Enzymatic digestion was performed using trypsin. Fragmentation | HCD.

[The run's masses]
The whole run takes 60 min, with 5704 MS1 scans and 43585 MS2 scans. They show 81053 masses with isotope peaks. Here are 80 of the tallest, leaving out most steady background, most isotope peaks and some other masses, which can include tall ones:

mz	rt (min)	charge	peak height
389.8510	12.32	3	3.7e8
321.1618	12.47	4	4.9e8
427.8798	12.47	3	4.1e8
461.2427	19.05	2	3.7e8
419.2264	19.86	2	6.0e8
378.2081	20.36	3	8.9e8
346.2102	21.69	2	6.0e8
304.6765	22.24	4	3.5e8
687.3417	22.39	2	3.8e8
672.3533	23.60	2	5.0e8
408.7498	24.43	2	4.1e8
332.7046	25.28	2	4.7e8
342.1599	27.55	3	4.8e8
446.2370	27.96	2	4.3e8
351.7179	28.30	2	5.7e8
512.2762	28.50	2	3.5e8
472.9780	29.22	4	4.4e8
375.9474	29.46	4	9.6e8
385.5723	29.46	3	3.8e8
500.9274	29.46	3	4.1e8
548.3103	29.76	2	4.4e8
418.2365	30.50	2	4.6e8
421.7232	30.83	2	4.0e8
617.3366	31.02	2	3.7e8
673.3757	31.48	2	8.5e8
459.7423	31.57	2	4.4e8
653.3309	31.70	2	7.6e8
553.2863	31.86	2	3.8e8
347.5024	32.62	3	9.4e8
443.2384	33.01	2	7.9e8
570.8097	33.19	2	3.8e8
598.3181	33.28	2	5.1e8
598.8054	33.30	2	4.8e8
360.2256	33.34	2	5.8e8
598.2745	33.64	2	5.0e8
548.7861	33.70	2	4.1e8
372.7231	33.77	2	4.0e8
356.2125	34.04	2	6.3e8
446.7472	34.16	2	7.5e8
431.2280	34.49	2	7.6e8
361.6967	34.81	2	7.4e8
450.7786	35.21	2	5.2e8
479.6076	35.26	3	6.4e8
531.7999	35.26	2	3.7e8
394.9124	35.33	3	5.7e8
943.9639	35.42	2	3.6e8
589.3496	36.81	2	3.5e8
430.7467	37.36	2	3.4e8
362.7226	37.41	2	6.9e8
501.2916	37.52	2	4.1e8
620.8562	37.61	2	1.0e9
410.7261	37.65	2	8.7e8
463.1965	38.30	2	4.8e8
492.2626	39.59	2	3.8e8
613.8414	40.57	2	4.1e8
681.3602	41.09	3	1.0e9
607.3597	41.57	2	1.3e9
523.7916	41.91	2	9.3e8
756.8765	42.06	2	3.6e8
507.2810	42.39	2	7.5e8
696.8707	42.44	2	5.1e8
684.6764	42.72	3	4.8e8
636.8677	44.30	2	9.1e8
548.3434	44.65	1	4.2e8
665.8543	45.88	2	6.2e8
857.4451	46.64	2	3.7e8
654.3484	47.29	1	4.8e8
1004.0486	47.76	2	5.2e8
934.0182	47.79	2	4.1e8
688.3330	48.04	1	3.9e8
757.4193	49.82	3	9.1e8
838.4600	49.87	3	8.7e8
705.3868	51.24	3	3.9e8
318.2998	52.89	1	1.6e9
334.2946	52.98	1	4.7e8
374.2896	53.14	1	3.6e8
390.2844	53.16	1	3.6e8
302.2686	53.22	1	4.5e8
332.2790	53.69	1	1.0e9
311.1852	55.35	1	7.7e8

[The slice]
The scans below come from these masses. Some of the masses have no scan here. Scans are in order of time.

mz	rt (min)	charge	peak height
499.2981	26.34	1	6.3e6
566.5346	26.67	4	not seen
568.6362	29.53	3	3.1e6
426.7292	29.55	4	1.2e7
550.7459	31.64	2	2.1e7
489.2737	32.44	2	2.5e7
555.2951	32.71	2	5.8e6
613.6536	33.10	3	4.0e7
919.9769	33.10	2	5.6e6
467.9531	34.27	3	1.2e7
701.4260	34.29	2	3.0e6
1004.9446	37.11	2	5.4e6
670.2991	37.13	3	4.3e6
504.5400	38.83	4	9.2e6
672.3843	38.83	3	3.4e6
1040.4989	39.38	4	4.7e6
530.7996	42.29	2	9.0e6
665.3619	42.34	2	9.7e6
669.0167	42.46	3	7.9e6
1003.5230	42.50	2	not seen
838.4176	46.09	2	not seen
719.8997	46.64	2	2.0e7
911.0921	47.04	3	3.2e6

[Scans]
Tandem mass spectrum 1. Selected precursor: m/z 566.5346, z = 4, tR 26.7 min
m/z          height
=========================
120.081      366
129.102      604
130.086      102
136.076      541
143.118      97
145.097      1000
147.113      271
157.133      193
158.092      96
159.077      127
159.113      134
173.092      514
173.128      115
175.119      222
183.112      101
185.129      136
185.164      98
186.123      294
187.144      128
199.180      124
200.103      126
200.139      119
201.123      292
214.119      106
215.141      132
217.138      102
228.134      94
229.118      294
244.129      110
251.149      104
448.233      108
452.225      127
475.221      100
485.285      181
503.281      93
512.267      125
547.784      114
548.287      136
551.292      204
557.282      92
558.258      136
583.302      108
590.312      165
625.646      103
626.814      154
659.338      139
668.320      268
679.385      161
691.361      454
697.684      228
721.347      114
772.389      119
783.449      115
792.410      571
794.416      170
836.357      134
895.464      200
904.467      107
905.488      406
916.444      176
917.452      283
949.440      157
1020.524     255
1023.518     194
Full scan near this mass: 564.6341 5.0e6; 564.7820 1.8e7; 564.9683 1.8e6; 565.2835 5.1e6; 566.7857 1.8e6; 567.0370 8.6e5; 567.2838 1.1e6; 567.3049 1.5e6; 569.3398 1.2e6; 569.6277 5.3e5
Sequence: TAAQQNHFISAAGATDKVNYR
Estimated confidence: 0.99
Runners-up: -
Labelled peaks:
175.119 → y1
452.225 → y3
551.292 → y4
679.385 → y5
794.416 → y6
895.464 → y7
448.233 → y7++
1023.518 → y9
512.267 → y9++
547.784 → y10++
583.302 → y11++
626.814 → y12++
697.684 → y19+++
173.092 → b2
244.129 → b3
158.092 → y1-NH3
145.097 → a2
200.103 → int(AAG)
120.081 → imm. F
136.076 → imm. Y
548.287 → y10++ isotope

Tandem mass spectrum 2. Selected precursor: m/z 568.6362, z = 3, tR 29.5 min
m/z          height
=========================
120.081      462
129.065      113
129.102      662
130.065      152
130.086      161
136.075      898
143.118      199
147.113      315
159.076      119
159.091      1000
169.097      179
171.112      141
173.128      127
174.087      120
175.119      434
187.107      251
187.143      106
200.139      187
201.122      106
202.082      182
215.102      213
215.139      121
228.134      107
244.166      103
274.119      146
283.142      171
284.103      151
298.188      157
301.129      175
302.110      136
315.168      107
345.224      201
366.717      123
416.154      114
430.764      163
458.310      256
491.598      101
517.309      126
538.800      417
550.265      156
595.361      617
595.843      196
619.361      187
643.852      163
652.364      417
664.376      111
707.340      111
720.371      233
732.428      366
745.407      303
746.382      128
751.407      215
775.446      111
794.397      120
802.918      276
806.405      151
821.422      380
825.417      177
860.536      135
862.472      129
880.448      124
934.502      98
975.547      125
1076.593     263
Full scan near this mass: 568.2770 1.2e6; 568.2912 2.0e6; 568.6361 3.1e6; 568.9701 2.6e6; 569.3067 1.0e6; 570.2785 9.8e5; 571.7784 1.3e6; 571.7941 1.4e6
Sequence: VDWNITDKHHLAVR
Estimated confidence: 0.99
Runners-up: -
Labelled peaks:
175.119 → y1
345.224 → y3
458.310 → y4
595.361 → y5
298.188 → y5++
732.428 → y6
366.717 → y6++
430.764 → y7++
975.547 → y8
1076.593 → y9
538.800 → y9++
652.364 → y11++
745.407 → y12++
802.918 → y13++
215.102 → b2
643.852 → y11-NH3++
794.397 → y13-NH3++
707.340 → b12-NH3++
187.107 → a2
143.118 → int(AV-CO)
171.112 → int(AV)
187.143 → int(IT-CO)
200.139 → int(NI-CO)
215.139 → int(IT)
228.134 → int(NI)
301.129 → int(WN)
416.154 → int(DWN)
159.091 → imm. W

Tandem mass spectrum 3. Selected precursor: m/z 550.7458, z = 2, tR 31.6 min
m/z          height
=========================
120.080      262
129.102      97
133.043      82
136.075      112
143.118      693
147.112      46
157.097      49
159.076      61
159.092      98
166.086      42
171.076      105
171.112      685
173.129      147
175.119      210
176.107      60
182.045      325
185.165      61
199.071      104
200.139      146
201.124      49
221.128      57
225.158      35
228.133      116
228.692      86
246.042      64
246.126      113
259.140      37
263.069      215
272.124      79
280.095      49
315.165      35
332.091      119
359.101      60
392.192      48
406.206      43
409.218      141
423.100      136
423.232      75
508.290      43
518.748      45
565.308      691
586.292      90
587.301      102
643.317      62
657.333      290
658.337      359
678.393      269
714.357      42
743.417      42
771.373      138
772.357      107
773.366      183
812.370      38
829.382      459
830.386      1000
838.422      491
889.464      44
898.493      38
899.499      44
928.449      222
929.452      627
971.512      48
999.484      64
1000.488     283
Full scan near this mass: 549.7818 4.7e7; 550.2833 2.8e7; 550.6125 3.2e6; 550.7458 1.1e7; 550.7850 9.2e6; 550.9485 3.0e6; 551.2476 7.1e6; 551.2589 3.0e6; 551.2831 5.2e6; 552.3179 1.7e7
Sequence: DM[Oxidation]C[Carbamidomethyl]IGVFSR
Estimated confidence: 0.95
Runners-up: -
Labelled peaks:
175.119 → y1
409.218 → y3
508.290 → y4
565.308 → y5
678.393 → y6
838.422 → y7
263.069 → b2
423.100 → b3
392.192 → y3-NH3
199.071 → b2-CH4SO
359.101 → b3-CH4SO
518.748 → precursor-CH4SO++
120.080 → imm. F
133.043 → imm. C(cam)

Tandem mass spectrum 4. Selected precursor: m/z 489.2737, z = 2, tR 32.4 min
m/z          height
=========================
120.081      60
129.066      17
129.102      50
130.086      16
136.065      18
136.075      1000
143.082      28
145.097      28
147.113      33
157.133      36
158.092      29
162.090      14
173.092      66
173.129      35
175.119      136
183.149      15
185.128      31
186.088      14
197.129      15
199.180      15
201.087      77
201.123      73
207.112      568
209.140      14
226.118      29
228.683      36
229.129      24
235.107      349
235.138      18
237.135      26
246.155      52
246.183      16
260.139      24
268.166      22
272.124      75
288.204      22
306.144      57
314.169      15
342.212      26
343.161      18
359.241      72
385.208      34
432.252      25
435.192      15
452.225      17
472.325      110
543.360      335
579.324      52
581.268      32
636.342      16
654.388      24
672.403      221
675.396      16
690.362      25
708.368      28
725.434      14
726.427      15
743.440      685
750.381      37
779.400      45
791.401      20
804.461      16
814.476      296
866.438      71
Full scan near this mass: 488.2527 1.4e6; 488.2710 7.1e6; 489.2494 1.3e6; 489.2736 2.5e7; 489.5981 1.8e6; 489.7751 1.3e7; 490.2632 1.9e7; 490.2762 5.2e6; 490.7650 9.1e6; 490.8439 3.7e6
Sequence: YAAEALLAR
Estimated confidence: 0.99
Runners-up: -
Labelled peaks:
175.119 → y1
246.155 → y2
359.241 → y3
472.325 → y4
543.360 → y5
672.403 → y6
743.440 → y7
814.476 → y8
235.107 → b2
306.144 → b3
158.092 → y1-NH3
229.129 → y2-NH3
342.212 → y3-NH3
654.388 → y6-H2O
725.434 → y7-H2O
207.112 → a2
143.082 → int(AA)
157.133 → int(AL-CO)
173.092 → int(AE-CO)
185.128 → int(AL)
201.087 → int(AE)
272.124 → int(AAE)
314.169 → int(EAL)
343.161 → int(AAEA)
385.208 → int(AEAL)
136.075 → imm. Y

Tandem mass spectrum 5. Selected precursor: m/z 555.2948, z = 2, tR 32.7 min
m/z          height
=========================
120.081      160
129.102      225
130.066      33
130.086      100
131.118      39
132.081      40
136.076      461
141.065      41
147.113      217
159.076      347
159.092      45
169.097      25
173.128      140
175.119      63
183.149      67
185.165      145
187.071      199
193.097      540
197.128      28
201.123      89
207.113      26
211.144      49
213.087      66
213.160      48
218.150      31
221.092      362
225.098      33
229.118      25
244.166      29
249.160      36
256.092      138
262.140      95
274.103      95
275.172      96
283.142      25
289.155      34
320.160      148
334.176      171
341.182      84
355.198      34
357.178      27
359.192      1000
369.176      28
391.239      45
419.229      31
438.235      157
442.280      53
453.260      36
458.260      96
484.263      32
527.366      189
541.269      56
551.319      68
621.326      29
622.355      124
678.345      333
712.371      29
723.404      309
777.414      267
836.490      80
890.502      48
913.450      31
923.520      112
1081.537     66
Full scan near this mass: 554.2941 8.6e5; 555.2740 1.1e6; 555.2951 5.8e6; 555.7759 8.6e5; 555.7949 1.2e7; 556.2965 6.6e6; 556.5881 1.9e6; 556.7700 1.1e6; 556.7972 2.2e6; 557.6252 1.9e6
Sequence: DASLTAIYGAK
Estimated confidence: 0.99
Runners-up: -
Labelled peaks:
147.113 → y1
218.150 → y2
275.172 → y3
438.235 → y4
551.319 → y5
622.355 → y6
723.404 → y7
836.490 → y8
923.520 → y9
187.071 → b2
274.103 → b3
129.102 → y1-H2O
130.086 → y1-NH3
201.123 → y2-NH3
453.260 → y9-H2O++
256.092 → b3-H2O
369.176 → b4-H2O
159.076 → a2
334.176 → int(IYG)
136.076 → imm. Y

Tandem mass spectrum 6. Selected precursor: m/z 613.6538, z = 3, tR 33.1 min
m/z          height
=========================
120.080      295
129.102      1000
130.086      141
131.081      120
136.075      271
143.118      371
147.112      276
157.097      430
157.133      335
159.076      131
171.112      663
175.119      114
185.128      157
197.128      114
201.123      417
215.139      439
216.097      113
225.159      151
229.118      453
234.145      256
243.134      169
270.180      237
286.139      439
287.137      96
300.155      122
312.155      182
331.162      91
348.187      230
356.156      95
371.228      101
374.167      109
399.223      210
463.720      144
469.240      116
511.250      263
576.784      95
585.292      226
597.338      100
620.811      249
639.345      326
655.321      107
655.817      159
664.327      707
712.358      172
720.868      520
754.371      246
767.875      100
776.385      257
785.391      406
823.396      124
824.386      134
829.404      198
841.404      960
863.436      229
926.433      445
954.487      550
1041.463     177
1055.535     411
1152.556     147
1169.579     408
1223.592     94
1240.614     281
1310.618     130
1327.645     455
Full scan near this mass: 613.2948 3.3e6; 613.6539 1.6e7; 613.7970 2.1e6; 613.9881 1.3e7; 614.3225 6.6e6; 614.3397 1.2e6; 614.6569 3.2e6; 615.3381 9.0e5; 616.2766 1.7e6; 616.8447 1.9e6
Sequence: LGVELSANTLSDKYNSK
Estimated confidence: 0.99
Runners-up: -
Labelled peaks:
147.112 → y1
234.145 → y2
348.187 → y3
511.250 → y4
639.345 → y5
754.371 → y6
841.404 → y7
954.487 → y8
1055.535 → y9
1169.579 → y10
585.292 → y10++
1240.614 → y11
620.811 → y11++
1327.645 → y12
664.327 → y12++
720.868 → y13++
785.391 → y14++
863.436 → y16++
171.112 → b2
270.180 → b3
399.223 → b4
129.102 → y1-H2O
130.086 → y1-NH3
331.162 → y3-NH3
823.396 → y7-H2O
1152.556 → y10-NH3
576.784 → y10-NH3++
1223.592 → y11-NH3
1310.618 → y12-NH3
655.321 → y12-H2O++
655.817 → y12-NH3++
712.358 → y13-NH3++
776.385 → y14-H2O++
143.118 → a2
371.228 → a4
131.081 → int(SA-CO)
157.097 → int(GV)
159.076 → int(SA)
197.128 → int(TL-H2O)
201.123 → int(LS)
215.139 → int(TL)
216.097 → int(NT)
229.118 → int(VE)
243.134 → int(EL)
286.139 → int(GVE)
374.167 → int(SANT)
136.075 → imm. Y

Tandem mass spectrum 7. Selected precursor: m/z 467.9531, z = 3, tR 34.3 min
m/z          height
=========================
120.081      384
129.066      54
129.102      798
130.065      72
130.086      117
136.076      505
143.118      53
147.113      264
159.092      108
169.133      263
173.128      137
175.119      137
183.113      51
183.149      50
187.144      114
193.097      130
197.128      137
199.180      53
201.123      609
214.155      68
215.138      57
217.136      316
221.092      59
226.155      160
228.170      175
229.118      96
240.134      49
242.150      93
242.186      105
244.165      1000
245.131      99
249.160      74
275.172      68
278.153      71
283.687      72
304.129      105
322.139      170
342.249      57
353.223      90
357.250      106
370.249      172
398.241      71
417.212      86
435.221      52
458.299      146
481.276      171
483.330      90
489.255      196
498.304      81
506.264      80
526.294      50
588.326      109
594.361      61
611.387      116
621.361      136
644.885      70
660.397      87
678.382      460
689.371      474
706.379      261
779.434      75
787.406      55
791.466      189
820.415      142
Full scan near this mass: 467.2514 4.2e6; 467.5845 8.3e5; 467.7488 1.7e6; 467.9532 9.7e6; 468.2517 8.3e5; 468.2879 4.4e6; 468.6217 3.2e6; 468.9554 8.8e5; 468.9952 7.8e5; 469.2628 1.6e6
Sequence: IKQIQLGYTLPK
Estimated confidence: 0.99
Runners-up: -
Labelled peaks:
147.113 → y1
244.165 → y2
357.250 → y3
458.299 → y4
621.361 → y5
678.382 → y6
791.466 → y7
644.885 → y11++
242.186 → b2
483.330 → b4
611.387 → b5
129.102 → y1-H2O
130.086 → y1-NH3
226.155 → y2-H2O
594.361 → b5-NH3
342.249 → a3
304.129 → int(GYT-H2O)
322.139 → int(GYT)
435.221 → int(LGYT)
498.304 → int(KQIQ)
136.076 → imm. Y

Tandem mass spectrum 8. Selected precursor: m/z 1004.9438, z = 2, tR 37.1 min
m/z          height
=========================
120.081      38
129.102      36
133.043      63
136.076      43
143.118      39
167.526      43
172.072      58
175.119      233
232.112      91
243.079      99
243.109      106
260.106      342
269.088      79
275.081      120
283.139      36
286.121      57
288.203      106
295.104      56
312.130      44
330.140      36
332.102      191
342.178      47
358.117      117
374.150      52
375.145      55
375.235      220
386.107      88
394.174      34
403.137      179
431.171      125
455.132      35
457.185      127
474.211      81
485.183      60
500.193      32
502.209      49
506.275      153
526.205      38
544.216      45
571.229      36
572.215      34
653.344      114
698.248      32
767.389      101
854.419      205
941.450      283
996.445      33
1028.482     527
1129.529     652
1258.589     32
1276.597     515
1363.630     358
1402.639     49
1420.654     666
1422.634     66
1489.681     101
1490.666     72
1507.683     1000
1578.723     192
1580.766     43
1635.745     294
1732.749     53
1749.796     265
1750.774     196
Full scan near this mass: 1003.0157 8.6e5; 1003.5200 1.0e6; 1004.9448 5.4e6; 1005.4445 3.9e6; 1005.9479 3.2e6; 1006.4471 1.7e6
Sequence: VC[Carbamidomethyl]NGASGSFTSSSNFMSIR
Estimated confidence: 0.99
Runners-up: -
Labelled peaks:
175.119 → y1
288.203 → y2
375.235 → y3
506.275 → y4
653.344 → y5
767.389 → y6
854.419 → y7
941.450 → y8
1028.482 → y9
1129.529 → y10
1276.597 → y11
1363.630 → y12
1420.654 → y13
1507.683 → y14
1578.723 → y15
1635.745 → y16
1749.796 → y17
260.106 → b2
374.150 → b3
431.171 → b4
502.209 → b5
1258.589 → y11-H2O
1402.639 → y13-H2O
1489.681 → y14-H2O
1490.666 → y14-NH3
1732.749 → y17-NH3
485.183 → b5-NH3
571.229 → b6-H2O
572.215 → b6-NH3
232.112 → a2
474.211 → a5
172.072 → int(NG)
243.109 → int(NGA)
275.081 → int(C[Carbamidomethyl]N)
330.140 → int(NGAS)
332.102 → int(C[Carbamidomethyl]NG)
403.137 → int(C[Carbamidomethyl]NGA)
120.081 → imm. F
133.043 → imm. C(cam)

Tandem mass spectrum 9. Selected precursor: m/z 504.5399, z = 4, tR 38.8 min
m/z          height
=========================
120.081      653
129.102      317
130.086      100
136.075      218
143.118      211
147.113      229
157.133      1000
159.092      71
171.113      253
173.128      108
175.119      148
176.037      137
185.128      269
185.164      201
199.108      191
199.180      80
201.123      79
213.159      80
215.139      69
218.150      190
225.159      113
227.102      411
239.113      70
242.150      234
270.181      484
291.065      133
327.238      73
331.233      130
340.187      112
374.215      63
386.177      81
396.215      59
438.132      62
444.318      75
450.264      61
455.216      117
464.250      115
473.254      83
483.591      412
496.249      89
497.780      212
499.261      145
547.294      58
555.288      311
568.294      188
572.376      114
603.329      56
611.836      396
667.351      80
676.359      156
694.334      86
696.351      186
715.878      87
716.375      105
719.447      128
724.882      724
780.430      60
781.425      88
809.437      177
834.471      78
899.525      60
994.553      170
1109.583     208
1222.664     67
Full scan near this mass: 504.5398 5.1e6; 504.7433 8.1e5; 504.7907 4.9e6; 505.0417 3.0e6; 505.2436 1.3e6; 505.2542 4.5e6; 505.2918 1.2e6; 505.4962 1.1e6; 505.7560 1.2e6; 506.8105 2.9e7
Sequence: AIGLVIPELN[Deamidated]GKLQGHAQR
Estimated confidence: 0.99
Runners-up: -
Labelled peaks:
175.119 → y1
374.215 → y3
568.294 → y5
696.351 → y6
809.437 → y7
994.553 → y9
497.780 → y9++
1109.583 → y10
555.288 → y10++
1222.664 → y11
611.836 → y11++
676.359 → y12++
724.882 → y13++
483.591 → y13+++
781.425 → y14++
185.128 → b2
242.150 → b3
667.351 → y12-H2O++
715.878 → y13-H2O++
716.375 → y13-NH3++
157.133 → a2
143.118 → int(IG-CO)
171.113 → int(IG)
185.164 → int(LV-CO)
199.108 → int(PE-CO)
213.159 → int(LV)
227.102 → int(PE)
270.181 → int(GLV)
340.187 → int(IPE)
455.216 → int(PELN[Deamidated])

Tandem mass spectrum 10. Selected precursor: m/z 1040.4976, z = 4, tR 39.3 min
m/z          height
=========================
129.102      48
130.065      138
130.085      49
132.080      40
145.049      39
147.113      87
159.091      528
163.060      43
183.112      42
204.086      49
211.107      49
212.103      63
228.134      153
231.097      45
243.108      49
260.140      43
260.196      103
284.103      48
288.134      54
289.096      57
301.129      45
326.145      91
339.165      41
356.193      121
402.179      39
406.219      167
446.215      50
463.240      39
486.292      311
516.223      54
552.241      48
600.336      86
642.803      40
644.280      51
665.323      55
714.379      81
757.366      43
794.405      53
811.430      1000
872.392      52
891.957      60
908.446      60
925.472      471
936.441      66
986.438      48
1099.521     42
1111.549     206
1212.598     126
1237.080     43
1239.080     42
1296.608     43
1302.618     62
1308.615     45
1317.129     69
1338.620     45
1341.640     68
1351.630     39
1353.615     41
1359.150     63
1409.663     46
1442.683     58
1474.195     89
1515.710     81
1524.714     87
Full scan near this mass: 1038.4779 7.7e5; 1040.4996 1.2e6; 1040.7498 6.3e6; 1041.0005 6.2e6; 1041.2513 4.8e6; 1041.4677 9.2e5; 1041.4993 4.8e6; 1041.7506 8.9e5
Sequence: LNQC[Carbamidomethyl]QLDNINALEPDHRVESEAGLTETWNPNNPELK
Estimated confidence: 0.99
Runners-up: -
Labelled peaks:
147.113 → y1
260.196 → y2
486.292 → y4
600.336 → y5
714.379 → y6
811.430 → y7
406.219 → y7++
925.472 → y8
463.240 → y8++
1111.549 → y9
1212.598 → y10
1341.640 → y11
1442.683 → y12
1317.129 → y23++
228.134 → b2
356.193 → b3
516.223 → b4
644.280 → b5
757.366 → b6
872.392 → b7
986.438 → b8
1099.521 → b9
1302.618 → b23++
1359.150 → b24++
1409.663 → b25++
1474.195 → b26++
1524.714 → b27++
129.102 → y1-H2O
130.085 → y1-NH3
794.405 → y7-NH3
908.446 → y8-NH3
1308.615 → y23-NH3++
211.107 → b2-NH3
339.165 → b3-NH3
1515.710 → b27-H2O++
212.103 → int(NP)
231.097 → int(TE)
243.108 → int(NQ)
260.140 → int(TW-CO)
288.134 → int(TW)
289.096 → int(QC[Carbamidomethyl])
301.129 → int(WN)
326.145 → int(NPN)
402.179 → int(C[Carbamidomethyl]QL)
552.241 → int(PNNPE)
665.323 → int(PNNPEL)
159.091 → imm. W

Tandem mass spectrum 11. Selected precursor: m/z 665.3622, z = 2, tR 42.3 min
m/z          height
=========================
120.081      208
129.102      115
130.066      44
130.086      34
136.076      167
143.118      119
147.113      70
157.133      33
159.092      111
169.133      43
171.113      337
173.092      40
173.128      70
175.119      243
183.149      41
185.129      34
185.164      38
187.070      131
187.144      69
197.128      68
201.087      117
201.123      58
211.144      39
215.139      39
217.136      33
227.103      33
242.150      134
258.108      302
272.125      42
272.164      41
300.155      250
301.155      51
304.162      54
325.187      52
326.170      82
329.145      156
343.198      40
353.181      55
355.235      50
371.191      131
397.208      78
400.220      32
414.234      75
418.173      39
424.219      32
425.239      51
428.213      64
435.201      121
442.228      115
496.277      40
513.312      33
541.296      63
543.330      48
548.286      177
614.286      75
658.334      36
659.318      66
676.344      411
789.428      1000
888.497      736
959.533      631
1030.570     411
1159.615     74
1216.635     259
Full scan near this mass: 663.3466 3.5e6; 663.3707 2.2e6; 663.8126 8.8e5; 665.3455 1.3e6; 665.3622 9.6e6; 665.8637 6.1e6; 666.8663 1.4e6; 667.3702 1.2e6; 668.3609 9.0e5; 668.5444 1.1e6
Sequence: LGEAAVLQIMER
Estimated confidence: 0.99
Runners-up: -
Labelled peaks:
175.119 → y1
304.162 → y2
435.201 → y3
548.286 → y4
676.344 → y5
789.428 → y6
888.497 → y7
959.533 → y8
1030.570 → y9
1159.615 → y10
1216.635 → y11
171.113 → b2
300.155 → b3
371.191 → b4
442.228 → b5
541.296 → b6
418.173 → y3-NH3
658.334 → y5-H2O
659.318 → y5-NH3
353.181 → b4-H2O
424.219 → b5-H2O
143.118 → a2
272.164 → a3
343.198 → a4
414.234 → a5
173.092 → int(EA-CO)
187.070 → int(GE)
201.087 → int(EA)
242.150 → int(LQ)
258.108 → int(GEA)
272.125 → int(EAA)
329.145 → int(GEAA)
355.235 → int(LQI)

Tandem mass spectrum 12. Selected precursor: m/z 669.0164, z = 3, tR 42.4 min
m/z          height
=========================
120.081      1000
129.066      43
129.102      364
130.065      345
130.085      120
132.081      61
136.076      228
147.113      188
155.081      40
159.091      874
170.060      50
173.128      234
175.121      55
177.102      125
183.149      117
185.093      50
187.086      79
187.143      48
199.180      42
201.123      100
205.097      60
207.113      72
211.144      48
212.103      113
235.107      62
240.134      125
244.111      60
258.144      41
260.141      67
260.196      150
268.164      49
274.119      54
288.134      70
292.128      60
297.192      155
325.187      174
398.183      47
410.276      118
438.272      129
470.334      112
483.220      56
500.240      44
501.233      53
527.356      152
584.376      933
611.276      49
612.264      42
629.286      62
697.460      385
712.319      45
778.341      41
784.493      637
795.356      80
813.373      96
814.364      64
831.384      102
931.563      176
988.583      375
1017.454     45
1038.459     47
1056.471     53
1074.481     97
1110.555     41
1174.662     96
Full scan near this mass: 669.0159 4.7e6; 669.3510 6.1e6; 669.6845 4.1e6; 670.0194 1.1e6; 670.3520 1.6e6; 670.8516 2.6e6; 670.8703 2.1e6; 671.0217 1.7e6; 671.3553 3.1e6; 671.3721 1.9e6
Sequence: EKDQQTTWGFSLGGPIIK
Estimated confidence: 0.99
Runners-up: -
Labelled peaks:
147.113 → y1
260.196 → y2
187.143 → y3++
470.334 → y4
527.356 → y5
584.376 → y6
697.460 → y7
784.493 → y8
931.563 → y9
988.583 → y10
1174.662 → y11
258.144 → b2
187.086 → b3++
501.233 → b4
629.286 → b5
831.384 → b7
1017.454 → b8
1074.481 → b9
611.276 → b10++
129.102 → y1-H2O
130.085 → y1-NH3
240.134 → b2-H2O
483.220 → b4-H2O
612.264 → b5-NH3
712.319 → b6-H2O
813.373 → b7-H2O
814.364 → b7-NH3
1056.471 → b9-H2O
155.081 → int(GP)
173.128 → int(SL-CO)
177.102 → int(GF-CO)
183.149 → int(PI-CO)
201.123 → int(SL)
205.097 → int(GF)
207.113 → int(FS-CO)
211.144 → int(PI)
212.103 → int(GGP)
235.107 → int(FS)
260.141 → int(TW-CO)
268.164 → int(GPI)
274.119 → int(GFS-H2O)
288.134 → int(TW)
292.128 → int(GFS)
325.187 → int(LGGP)
120.081 → imm. F
159.091 → imm. W

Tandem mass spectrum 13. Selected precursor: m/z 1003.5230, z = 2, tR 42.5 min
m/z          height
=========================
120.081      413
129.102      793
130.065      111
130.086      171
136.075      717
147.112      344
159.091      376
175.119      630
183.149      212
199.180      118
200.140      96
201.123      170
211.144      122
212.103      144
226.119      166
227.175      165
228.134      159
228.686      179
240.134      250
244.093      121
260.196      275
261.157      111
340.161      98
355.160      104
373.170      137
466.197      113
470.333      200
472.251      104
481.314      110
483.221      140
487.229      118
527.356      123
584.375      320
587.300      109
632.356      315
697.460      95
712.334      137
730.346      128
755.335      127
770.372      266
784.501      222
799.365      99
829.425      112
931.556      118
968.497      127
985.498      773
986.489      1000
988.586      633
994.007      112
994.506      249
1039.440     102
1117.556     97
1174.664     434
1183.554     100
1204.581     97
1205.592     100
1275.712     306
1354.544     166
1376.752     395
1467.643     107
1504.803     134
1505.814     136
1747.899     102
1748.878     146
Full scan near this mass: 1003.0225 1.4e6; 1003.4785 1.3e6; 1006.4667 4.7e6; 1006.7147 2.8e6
Sequence: EKDQQTTWGFSLGGPIIK picked at isotope +1
Estimated confidence: 0.99
Runners-up: -
Labelled peaks:
147.112 → y1
260.196 → y2
470.333 → y4
527.356 → y5
584.375 → y6
697.460 → y7
784.501 → y8
931.556 → y9
988.586 → y10
1174.664 → y11
1275.712 → y12
1376.752 → y13
1504.803 → y14
1747.899 → y16
373.170 → b3
730.346 → b6
129.102 → y1-H2O
130.086 → y1-NH3
240.134 → b2-H2O
355.160 → b3-H2O
483.221 → b4-H2O
712.334 → b6-H2O
994.007 → precursor-H2O++
994.506 → precursor-NH3++
183.149 → int(PI-CO)
199.180 → int(II-CO)
201.123 → int(SL)
211.144 → int(PI)
212.103 → int(GGP)
227.175 → int(II)
228.134 → int(LGG)
244.093 → int(DQ)
120.081 → imm. F
159.091 → imm. W
1505.814 → y14 isotope

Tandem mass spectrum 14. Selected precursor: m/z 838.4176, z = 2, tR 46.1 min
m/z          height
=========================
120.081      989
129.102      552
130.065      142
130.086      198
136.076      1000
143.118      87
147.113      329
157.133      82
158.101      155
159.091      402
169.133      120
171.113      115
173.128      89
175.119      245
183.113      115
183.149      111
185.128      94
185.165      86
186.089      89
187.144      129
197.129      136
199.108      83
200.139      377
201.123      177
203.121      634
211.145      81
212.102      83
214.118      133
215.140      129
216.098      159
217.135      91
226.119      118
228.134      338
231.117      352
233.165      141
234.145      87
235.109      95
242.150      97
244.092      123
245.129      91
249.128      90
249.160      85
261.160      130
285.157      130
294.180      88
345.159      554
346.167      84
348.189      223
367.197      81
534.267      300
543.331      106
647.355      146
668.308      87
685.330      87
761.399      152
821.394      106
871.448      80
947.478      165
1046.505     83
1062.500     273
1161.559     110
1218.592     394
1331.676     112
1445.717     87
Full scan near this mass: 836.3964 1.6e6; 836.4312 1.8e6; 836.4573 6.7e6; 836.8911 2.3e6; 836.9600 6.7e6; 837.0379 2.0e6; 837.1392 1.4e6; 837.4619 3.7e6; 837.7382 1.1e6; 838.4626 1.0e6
Sequence: MVNLGVDWNLWNSK
Estimated confidence: 0.99
Runners-up: -
Labelled peaks:
147.113 → y1
234.145 → y2
348.189 → y3
534.267 → y4
647.355 → y5
761.399 → y6
947.478 → y7
1062.500 → y8
1161.559 → y9
1218.592 → y10
1331.676 → y11
1445.717 → y12
231.117 → b2
345.159 → b3
129.102 → y1-H2O
130.086 → y1-NH3
203.121 → a2
285.157 → int(NLG)
159.091 → imm. W

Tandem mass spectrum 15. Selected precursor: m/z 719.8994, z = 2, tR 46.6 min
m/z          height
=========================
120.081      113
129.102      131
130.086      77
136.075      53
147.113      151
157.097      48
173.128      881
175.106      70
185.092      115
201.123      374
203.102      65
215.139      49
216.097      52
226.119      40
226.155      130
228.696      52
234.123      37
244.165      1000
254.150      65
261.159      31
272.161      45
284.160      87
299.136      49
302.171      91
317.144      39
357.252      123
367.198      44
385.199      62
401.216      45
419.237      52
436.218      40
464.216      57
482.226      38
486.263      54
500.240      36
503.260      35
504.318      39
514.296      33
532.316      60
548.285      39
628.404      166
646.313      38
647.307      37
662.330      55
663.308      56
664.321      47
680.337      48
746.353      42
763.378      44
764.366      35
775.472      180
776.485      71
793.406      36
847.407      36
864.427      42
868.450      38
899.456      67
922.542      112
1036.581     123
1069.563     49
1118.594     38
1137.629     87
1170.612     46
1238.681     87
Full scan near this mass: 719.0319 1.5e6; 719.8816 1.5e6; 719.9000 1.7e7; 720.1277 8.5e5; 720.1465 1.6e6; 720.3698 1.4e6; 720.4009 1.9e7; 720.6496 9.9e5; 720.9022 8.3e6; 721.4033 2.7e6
Sequence: SLTTNFFGTLIPK
Estimated confidence: 0.99
Runners-up: -
Labelled peaks:
147.113 → y1
244.165 → y2
357.252 → y3
628.404 → y6
775.472 → y7
922.542 → y8
1036.581 → y9
1137.629 → y10
1238.681 → y11
201.123 → b2
302.171 → b3
129.102 → y1-H2O
130.086 → y1-NH3
226.155 → y2-H2O
284.160 → b3-H2O
500.240 → b5-NH3
646.313 → b6-H2O
647.307 → b6-NH3
173.128 → a2
175.106 → int(TT-CO)
185.092 → int(TT-H2O)
203.102 → int(TT)
215.139 → int(LT)
216.097 → int(TN)
254.150 → int(GTL-H2O)
272.161 → int(GTL)
299.136 → int(TTN-H2O)
317.144 → int(TTN)
464.216 → int(TTNF)
120.081 → imm. F

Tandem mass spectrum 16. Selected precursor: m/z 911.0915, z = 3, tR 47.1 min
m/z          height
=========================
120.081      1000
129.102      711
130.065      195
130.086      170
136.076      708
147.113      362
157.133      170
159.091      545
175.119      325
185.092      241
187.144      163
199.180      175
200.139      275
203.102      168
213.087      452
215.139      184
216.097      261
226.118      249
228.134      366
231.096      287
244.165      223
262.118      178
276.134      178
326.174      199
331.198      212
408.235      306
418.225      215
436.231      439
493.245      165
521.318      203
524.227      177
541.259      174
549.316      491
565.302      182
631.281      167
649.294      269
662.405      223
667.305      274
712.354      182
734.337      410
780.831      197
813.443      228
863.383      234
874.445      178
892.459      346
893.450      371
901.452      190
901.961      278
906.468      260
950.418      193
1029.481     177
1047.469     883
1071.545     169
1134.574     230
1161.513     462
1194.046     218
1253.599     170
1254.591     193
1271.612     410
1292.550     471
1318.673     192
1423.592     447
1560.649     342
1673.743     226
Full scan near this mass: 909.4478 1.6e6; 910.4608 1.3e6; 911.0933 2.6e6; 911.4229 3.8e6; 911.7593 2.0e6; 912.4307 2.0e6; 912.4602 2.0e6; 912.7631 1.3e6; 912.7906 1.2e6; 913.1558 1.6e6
Sequence: ETINTQAWILHMMNPSEGWANMR picked at isotope +1
Estimated confidence: 0.99
Runners-up: -
Labelled peaks:
175.119 → y1
734.337 → y6
863.383 → y7
950.418 → y8
1047.469 → y9
1161.513 → y10
1292.550 → y11
1423.592 → y12
1560.649 → y13
780.831 → y13++
1673.743 → y14
1194.046 → y20++
231.096 → b2
213.087 → b2-H2O
326.174 → b3-H2O
541.259 → b5-H2O
203.102 → a2
159.091 → imm. W

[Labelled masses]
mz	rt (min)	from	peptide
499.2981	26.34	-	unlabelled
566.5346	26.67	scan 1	TAAQQNHFISAAGATDKVNYR
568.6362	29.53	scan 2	VDWNITDKHHLAVR
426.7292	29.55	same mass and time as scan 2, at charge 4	VDWNITDKHHLAVR
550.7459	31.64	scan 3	DM[Oxidation]C[Carbamidomethyl]IGVFSR
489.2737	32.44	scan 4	YAAEALLAR
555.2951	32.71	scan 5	DASLTAIYGAK
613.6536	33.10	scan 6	LGVELSANTLSDKYNSK
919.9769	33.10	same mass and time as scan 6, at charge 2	LGVELSANTLSDKYNSK
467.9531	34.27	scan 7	IKQIQLGYTLPK
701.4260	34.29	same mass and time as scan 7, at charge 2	IKQIQLGYTLPK
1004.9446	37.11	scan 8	VC[Carbamidomethyl]NGASGSFTSSSNFMSIR
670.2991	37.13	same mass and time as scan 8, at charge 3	VC[Carbamidomethyl]NGASGSFTSSSNFMSIR
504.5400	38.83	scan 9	AIGLVIPELN[Deamidated]GKLQGHAQR
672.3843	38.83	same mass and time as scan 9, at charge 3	AIGLVIPELN[Deamidated]GKLQGHAQR
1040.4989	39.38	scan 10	LNQC[Carbamidomethyl]QLDNINALEPDHRVESEAGLTETWNPNNPELK
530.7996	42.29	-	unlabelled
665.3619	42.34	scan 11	LGEAAVLQIMER
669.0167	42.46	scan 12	EKDQQTTWGFSLGGPIIK
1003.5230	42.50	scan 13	EKDQQTTWGFSLGGPIIK picked at isotope +1
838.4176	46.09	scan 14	MVNLGVDWNLWNSK
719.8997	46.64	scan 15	SLTTNFFGTLIPK
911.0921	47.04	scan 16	ETINTQAWILHMMNPSEGWANMR picked at isotope +1